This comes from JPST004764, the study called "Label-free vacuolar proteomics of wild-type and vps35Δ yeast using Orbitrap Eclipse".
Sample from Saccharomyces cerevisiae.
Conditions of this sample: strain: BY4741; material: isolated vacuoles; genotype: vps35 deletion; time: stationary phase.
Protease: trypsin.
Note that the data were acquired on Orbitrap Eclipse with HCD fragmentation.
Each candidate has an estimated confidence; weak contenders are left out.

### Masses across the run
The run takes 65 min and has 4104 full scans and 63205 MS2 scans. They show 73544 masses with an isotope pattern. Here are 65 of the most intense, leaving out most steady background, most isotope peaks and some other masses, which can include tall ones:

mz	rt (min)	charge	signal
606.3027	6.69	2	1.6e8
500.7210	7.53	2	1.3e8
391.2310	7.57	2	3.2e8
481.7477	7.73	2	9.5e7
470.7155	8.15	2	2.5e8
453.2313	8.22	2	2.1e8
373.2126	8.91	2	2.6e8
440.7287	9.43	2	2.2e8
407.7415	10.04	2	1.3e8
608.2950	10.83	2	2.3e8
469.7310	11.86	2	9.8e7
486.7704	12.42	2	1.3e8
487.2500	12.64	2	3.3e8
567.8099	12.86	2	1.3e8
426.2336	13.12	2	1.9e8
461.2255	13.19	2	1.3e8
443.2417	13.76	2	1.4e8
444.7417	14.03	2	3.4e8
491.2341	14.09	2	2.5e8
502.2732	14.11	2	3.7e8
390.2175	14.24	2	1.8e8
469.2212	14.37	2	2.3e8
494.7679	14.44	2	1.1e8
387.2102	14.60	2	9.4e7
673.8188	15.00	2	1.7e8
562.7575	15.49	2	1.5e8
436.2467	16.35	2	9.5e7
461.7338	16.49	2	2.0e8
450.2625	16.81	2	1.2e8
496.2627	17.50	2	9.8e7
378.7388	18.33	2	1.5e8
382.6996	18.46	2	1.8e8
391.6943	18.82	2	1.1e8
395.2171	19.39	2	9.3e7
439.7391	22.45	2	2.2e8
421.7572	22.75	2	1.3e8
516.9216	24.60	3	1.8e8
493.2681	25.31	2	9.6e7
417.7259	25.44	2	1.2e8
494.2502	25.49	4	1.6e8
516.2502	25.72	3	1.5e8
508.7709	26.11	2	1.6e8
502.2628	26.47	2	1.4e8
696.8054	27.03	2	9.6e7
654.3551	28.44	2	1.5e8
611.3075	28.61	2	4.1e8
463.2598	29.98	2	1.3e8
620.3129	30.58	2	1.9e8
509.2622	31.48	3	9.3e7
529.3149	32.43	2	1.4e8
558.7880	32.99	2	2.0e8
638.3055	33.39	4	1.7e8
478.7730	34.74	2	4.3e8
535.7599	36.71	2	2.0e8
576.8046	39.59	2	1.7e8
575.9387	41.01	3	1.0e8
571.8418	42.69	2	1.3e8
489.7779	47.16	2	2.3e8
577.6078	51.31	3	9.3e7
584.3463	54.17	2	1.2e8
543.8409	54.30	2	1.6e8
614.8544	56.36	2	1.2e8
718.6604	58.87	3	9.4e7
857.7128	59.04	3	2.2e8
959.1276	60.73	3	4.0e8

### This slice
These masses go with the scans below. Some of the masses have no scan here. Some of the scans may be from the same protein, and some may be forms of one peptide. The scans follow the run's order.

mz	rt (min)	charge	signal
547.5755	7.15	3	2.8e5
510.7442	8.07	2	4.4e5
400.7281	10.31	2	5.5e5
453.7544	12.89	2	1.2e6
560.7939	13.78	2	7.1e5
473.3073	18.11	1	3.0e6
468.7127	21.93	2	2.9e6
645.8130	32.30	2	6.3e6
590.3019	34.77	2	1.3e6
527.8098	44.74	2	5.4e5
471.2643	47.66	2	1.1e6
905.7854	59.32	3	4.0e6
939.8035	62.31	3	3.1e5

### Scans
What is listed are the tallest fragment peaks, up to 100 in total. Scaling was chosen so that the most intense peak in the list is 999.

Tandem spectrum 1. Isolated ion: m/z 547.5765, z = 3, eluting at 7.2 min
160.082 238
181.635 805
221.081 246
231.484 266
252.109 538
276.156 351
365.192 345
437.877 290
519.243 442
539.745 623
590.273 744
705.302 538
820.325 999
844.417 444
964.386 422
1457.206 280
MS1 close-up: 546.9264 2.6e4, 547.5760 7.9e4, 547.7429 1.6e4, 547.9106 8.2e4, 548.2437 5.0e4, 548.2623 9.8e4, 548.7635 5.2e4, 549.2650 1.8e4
Top candidate: LNHPSQGSDDAQDEK
Chance of being right: 99%
Protein: Peptide transporter PTR2 (PTR2, P32901)
Ions assigned:
252.11 int. NH
276.16 y2
365.19 b3
519.24 y4
590.27 y5
705.30 y6
820.33 y7
964.39 y9

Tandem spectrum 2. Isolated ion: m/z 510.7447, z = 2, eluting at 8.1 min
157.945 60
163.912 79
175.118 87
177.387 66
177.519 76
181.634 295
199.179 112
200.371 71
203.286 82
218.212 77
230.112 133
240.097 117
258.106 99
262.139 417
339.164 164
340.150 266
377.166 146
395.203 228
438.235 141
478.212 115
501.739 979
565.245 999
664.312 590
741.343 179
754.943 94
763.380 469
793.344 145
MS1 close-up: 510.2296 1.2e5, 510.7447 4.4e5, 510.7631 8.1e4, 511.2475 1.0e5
Top candidate: QEVVSTDDK
Chance of being right: 99%
Protein: Orotate phosphoribosyltransferase 1 (URA5, P13298)
Ions assigned:
230.11 a2
240.10 b2-H2O
258.11 b2
262.14 y2
339.16 b3-H2O
340.15 b3-NH3
377.17 y3
438.24 b4-H2O
478.21 y4
501.74 p-H2O 2+
565.25 y5
664.31 y6
741.34 b7-H2O
763.38 y7

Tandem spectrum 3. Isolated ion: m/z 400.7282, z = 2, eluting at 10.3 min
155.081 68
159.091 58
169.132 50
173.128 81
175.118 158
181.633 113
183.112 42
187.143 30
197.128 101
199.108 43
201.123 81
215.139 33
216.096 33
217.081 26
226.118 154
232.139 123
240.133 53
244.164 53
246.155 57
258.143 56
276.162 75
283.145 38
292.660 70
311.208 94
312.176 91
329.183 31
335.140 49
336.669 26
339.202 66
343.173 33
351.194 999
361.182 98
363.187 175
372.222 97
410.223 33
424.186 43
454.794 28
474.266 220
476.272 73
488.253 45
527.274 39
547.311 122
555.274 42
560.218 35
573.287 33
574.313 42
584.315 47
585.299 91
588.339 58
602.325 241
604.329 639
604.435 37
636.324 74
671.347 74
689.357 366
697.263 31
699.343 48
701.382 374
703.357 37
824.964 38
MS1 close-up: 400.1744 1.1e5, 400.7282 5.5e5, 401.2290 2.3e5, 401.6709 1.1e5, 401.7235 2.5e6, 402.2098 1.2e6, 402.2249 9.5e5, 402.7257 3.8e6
Top candidate: VPGAISEK
Chance of being right: 99%
Protein: Ribosome assembly protein 4 (RSA4, P25382)
Ions assigned:
155.08 int. PG
169.13 a2
197.13 b2
217.08 int. SE
226.12 int. PGA
258.14 y2-H2O
339.20 int. PGAI
351.19 y7 2+
363.19 y3
476.27 y4
547.31 y5
555.27 int. PGAISE
604.33 y6
701.38 y7
Likely co-fragmented peptide: LSQLEGR, charge 2, m/z 401.72; its peaks: y1 175.12, b2 201.12, y2 232.14, b3 329.18, y3 361.18, y4 474.27, y5 602.33, y6 689.36

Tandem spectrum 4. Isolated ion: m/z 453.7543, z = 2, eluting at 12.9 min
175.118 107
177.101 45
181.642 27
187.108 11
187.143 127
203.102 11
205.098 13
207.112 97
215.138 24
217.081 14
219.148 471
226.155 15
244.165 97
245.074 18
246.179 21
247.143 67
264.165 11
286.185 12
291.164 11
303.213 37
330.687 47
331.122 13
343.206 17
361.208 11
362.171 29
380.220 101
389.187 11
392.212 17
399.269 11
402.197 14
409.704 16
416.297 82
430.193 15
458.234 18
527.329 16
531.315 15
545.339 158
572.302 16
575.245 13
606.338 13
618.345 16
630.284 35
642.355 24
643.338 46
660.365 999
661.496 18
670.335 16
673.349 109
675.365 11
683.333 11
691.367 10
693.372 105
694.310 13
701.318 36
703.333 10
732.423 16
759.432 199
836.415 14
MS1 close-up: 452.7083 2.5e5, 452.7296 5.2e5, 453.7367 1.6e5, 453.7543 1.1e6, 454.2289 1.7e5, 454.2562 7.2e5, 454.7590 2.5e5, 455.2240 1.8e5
Top candidate: FVDEIKR
Chance of being right: 99%
Protein: Peptide transporter PTR2 (PTR2, P32901)
Ions assigned:
175.12 y1
217.08 int. DE-CO
219.15 a2
245.07 int. DE
247.14 b2
264.17 y4-H2O 2+
286.19 y2-NH3
303.21 y2
330.69 y5 2+
362.17 b3
380.22 y6 2+
399.27 y3-NH3
416.30 y3
527.33 y4-H2O
545.34 y4
642.36 y5-H2O
643.34 y5-NH3
660.37 y5
759.43 y6

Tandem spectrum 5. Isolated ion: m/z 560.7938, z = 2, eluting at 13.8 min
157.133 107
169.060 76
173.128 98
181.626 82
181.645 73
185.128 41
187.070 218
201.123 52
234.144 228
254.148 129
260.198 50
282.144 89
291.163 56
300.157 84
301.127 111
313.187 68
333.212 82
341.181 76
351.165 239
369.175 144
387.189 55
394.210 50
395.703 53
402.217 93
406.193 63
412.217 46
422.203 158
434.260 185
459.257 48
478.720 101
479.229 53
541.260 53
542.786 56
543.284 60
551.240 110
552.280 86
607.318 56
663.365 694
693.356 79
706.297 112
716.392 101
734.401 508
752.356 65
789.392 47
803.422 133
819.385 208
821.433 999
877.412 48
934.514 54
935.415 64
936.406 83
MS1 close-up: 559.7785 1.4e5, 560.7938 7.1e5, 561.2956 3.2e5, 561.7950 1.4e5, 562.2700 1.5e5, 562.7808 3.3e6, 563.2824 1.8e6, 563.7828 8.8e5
Top candidate: EGLSATQTVSK
Chance of being right: 99%
Protein: Orotate phosphoribosyltransferase 1 (URA5, P13298)
Ions assigned:
169.06 b2-H2O
173.13 int. LS-CO
187.07 b2
201.12 int. LS
234.14 y2
282.14 b3-H2O
300.16 b3
333.21 y3
369.18 b4-H2O
387.19 b4
402.22 y8-H2O 2+
434.26 y4
541.26 b6-H2O
552.28 p-NH3 2+
663.37 y6
716.39 y7-H2O
734.40 y7
803.42 y8-H2O
821.43 y8
934.51 y9

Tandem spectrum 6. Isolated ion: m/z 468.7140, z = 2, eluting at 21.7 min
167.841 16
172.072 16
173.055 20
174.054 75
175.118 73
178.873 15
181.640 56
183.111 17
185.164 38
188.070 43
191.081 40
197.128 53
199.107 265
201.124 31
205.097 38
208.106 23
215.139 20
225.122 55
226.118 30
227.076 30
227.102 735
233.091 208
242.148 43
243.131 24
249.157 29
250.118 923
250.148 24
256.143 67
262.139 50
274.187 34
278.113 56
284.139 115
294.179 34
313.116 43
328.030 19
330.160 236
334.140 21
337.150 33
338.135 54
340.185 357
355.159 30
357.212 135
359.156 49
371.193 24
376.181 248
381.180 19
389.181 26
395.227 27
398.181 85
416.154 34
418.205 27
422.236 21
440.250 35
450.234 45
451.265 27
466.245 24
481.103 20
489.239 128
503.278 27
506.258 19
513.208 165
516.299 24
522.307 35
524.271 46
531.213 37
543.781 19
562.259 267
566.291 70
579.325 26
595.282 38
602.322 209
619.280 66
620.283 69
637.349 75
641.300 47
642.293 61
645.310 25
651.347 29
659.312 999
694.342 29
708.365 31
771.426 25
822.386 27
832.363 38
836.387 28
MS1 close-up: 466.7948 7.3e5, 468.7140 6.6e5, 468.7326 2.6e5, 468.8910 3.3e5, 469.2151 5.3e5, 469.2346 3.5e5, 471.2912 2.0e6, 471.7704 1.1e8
Top candidate: NYPWNDK
Chance of being right: 99%
Protein: Peptide transporter PTR2 (PTR2, P32901)
Ions assigned:
250.12 a2
262.14 y2
278.11 b2
330.16 y5 2+
359.16 y3-NH3
376.18 y3
398.18 int. PWN
416.15 int. WND
513.21 int. PWND
562.26 y4
641.30 y5-H2O
659.31 y5

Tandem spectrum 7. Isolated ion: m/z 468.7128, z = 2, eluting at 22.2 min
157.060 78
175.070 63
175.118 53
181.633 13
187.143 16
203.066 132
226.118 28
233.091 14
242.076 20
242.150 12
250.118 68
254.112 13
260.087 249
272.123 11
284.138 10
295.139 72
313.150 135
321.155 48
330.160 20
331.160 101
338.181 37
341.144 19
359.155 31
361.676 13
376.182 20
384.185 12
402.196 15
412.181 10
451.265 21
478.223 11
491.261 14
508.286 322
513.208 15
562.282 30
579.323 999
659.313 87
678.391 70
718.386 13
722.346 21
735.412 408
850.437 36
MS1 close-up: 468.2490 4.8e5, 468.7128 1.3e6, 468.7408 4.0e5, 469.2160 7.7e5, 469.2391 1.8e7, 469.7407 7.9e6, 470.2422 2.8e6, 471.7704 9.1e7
The same precursor as scan 6 and at about the same time. Shared peaks include scan 6's y3, y5 and y5 2+.
Top candidate: NYPWNDK
Chance of being right: 75%
Other possibilities: other (25%)
Protein: Peptide transporter PTR2 (PTR2, P32901), if the peptide is right
Ions assigned:
250.12 a2
321.16 y5-H2O 2+
330.16 y5 2+
359.16 y3-NH3
376.18 y3
659.31 y5

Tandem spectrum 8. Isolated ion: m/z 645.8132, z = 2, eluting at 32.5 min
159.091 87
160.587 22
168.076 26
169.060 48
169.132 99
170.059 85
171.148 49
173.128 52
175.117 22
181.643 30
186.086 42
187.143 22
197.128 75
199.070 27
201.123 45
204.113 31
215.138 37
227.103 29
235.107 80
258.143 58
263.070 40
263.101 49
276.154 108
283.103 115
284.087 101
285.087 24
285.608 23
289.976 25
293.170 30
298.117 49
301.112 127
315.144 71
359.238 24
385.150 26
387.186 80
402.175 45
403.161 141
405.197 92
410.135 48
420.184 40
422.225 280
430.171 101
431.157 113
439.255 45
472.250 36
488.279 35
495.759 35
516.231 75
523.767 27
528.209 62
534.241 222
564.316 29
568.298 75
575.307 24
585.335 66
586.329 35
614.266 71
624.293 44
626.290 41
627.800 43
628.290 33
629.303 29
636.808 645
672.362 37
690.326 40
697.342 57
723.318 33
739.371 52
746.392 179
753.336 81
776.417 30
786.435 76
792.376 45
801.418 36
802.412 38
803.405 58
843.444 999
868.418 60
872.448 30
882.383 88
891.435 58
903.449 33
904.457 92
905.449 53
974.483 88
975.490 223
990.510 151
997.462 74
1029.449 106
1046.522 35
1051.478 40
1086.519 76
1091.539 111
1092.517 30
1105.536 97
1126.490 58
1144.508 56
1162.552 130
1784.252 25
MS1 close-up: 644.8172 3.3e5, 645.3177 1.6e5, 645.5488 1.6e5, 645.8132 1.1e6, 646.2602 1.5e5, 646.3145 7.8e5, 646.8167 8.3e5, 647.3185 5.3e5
Top candidate: QGDFPVIEEEK
Chance of being right: 99%
Protein: Peptide transporter PTR2 (PTR2, P32901)
Ions assigned:
168.08 b2-H2O
169.06 b2-NH3
169.13 int. PV-CO
186.09 b2
197.13 int. PV
235.11 int. DF-CO
258.14 y2-H2O
263.10 int. DF
276.15 y2
283.10 b3-H2O
284.09 b3-NH3
301.11 b3
387.19 y3-H2O
405.20 y3
422.23 y7 2+
430.17 b4-H2O
431.16 b4-NH3
439.26 int. PVIE
495.76 y8 2+
516.23 y4-H2O
528.21 b5-NH3
534.24 y4
568.30 int. PVIEE
626.29 b6-H2O
629.30 y5-H2O
636.81 p-H2O 2+
697.34 int. PVIEEE
739.37 b7-H2O
746.39 y6
843.44 y7
868.42 b8-H2O
990.51 y8
997.46 b9-H2O
1105.54 y9
1126.49 b10-H2O
1144.51 b10
1162.55 y10

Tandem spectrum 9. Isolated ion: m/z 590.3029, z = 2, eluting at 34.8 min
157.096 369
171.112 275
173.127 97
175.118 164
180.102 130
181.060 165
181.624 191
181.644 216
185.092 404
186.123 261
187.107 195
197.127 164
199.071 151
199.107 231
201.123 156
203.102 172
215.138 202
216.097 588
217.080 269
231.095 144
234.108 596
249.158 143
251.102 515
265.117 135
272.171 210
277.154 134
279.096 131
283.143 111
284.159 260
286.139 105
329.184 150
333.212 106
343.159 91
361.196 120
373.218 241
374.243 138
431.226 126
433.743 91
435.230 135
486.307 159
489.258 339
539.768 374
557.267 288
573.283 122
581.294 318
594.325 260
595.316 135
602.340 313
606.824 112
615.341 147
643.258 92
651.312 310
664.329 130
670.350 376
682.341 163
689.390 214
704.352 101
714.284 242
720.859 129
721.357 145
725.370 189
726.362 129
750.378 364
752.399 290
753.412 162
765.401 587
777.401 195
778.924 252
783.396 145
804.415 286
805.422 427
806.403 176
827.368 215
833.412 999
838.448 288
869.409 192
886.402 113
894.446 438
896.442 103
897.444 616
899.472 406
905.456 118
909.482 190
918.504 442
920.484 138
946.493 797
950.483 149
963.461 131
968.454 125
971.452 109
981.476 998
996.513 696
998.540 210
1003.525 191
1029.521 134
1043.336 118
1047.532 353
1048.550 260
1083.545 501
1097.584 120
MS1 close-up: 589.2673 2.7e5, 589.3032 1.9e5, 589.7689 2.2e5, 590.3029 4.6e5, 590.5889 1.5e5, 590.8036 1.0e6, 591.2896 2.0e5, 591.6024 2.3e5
Top candidate: no reliable match
Part of the spectrum fits: TPSEYIQWR, charge 2, m/z 590.29; its peaks: y1 175.12, b2 199.11, b3 286.14, y2 361.20, y3 489.26, y4 602.34, y5 765.40, y6 894.45, y7 981.48

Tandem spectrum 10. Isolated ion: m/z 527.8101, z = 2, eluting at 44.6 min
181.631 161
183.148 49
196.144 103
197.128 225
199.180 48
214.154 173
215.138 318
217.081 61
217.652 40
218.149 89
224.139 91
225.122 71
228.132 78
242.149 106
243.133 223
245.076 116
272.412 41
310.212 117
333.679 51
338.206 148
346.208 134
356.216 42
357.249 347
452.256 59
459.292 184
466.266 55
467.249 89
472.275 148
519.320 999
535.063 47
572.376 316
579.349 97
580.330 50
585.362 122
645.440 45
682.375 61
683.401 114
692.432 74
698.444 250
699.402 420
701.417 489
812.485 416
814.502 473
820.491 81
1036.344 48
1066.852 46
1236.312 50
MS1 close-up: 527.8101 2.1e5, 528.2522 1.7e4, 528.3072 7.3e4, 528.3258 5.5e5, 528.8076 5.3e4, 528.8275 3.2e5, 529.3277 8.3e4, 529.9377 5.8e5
Top candidate: ELLNIDPIK
Chance of being right: 99%
Protein: SAGA complex subunit ADA2 (ADA2, Q02336)
Ions assigned:
215.14 a2
225.12 b2-H2O
243.13 b2
338.21 b3-H2O
356.22 b3
357.25 y3
472.28 y4
585.36 y5
682.38 y6-NH3
699.40 y6
812.49 y7
Likely co-fragmented peptide: QLIELLQAK, charge 2, m/z 528.33; its peaks: y2 218.15, b2 242.15, y3 346.21, y4 459.29, y5 572.38, y6 701.42, y7 814.50

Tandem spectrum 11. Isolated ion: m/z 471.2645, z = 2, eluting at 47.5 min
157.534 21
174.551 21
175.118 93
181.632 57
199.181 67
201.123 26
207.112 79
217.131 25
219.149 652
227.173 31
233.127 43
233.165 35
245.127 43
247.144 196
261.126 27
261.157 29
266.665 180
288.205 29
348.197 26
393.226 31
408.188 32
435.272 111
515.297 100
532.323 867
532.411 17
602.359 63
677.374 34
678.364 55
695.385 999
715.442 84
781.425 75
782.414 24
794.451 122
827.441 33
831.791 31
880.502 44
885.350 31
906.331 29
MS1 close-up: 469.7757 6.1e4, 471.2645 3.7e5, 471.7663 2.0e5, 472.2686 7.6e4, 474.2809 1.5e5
Top candidate: FVYPFIR
Chance of being right: 99%
Protein: Peptide transporter PTR2 (PTR2, P32901)
Ions assigned:
175.12 y1
217.13 int. PF-CO
219.15 a2
233.17 int. FI-CO
245.13 int. PF
247.14 b2
261.16 int. FI
266.67 y4 2+
288.21 y2
348.20 y5 2+
408.19 int. YPF
435.27 y3
515.30 y4-NH3
532.32 y4
678.36 y5-NH3
695.39 y5
794.45 y6

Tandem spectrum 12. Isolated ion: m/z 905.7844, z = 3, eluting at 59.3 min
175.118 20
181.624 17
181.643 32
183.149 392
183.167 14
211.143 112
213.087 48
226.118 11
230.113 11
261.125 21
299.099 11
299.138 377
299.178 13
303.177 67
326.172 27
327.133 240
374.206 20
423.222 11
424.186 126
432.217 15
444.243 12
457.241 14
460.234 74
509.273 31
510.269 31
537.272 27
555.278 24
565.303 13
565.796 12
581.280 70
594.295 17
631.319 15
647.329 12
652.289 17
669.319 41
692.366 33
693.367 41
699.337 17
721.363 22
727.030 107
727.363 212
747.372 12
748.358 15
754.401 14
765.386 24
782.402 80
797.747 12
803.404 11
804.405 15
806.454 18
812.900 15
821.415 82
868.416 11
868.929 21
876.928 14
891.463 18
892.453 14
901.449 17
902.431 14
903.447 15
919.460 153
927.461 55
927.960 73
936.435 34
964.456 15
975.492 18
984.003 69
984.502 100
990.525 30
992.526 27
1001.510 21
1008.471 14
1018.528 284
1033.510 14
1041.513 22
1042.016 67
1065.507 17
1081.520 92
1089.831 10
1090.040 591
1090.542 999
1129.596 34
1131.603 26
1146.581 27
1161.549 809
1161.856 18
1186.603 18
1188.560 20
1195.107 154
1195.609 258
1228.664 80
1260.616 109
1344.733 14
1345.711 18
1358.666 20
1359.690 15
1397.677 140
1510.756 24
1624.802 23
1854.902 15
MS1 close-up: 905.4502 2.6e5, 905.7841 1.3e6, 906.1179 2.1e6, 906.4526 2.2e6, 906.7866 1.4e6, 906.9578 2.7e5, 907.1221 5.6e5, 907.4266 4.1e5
Top candidate: YYPIPDITQNIHVPQDEFLEQR
Chance of being right: 99%
Protein: SAGA complex subunit ADA2 (ADA2, Q02336)
Ions assigned:
175.12 y1
183.15 int. PI-CO
211.14 int. PI
213.09 int. PD
226.12 int. PQ
230.11 int. TQ
261.13 int. YP
299.14 a2
303.18 y2
326.17 int. IPD
327.13 b2
374.21 int. YPI
423.22 int. PIPD
424.19 b3
432.22 y3
457.24 int. ITQN
509.27 a4
537.27 b4
555.28 int. PDITQ
581.28 y9 2+
669.32 int. PDITQN
692.37 y5
699.34 y11 2+
747.37 y12-NH3 2+
803.40 y6-H2O
812.90 y13 2+
821.42 y6
868.42 y14-NH3 2+
876.93 y14 2+
927.46 y15 2+
927.96 y15 2+ isotope
936.44 y7
975.49 y16-NH3 2+
984.00 y16 2+
984.50 y16 2+ isotope
1041.51 y17 2+
1081.52 y18-NH3 2+
1090.04 y18 2+
1090.54 y18 2+ isotope
1146.58 y19 2+
1161.55 y9
1186.60 y20-NH3 2+
1188.56 b10-NH3
1195.11 y20 2+
1195.61 y20 2+ isotope
1260.62 y10
1397.68 y11
1510.76 y12
1624.80 y13

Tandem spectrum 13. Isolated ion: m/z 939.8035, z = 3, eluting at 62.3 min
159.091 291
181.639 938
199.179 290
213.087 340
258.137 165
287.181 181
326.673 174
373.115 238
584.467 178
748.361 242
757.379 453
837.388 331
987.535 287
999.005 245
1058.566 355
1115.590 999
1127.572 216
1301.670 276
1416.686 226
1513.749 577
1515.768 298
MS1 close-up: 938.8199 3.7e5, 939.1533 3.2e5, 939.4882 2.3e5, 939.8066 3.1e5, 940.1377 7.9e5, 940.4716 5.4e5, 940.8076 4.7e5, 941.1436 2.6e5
Top candidate: IIETNSYPILC[+57.0215]PDWGADEELQLIK
Chance of being right: 90%
Protein: SAGA complex subunit ADA2 (ADA2, Q02336)
Ions assigned:
159.09 W immonium
199.18 a2
213.09 int. PD
373.12 int. C[+57.0215]PD
757.38 y13 2+
837.39 y14 2+
987.54 y8
999.01 y17 2+
1058.57 y9
1115.59 y10
1301.67 y11
1416.69 y12
1513.75 y13

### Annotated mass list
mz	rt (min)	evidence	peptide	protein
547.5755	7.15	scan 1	LNHPSQGSDDAQDEK	PTR2
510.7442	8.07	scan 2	QEVVSTDDK	URA5
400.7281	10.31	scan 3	VPGAISEK	RSA4
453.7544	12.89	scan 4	FVDEIKR	PTR2
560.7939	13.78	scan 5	EGLSATQTVSK	URA5
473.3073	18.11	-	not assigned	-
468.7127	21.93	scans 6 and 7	NYPWNDK	PTR2
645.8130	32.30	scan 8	QGDFPVIEEEK	PTR2
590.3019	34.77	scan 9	not assigned	-
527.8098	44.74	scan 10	ELLNIDPIK	ADA2
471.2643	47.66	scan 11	FVYPFIR	PTR2
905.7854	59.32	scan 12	YYPIPDITQNIHVPQDEFLEQR	ADA2
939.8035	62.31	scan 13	IIETNSYPILC[+57.0215]PDWGADEELQLIK	ADA2

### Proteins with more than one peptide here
- Scans 1, 4, 6, 8 and 11: 5 peptides of Peptide transporter PTR2 (PTR2, P32901). These scans cover residues 2-27, 334-347 and 407-413 of its 601 residues. Scan 7 may belong here too.
- Scans 2 and 5: 2 peptides of Orotate phosphoribosyltransferase 1 (URA5, P13298). These scans cover residues 165-184 of its 226 residues.
- Scans 10, 12 and 13: 3 peptides of SAGA complex subunit ADA2 (ADA2, Q02336). These scans cover residues 52-75, 113-134 and 412-420 of its 434 residues.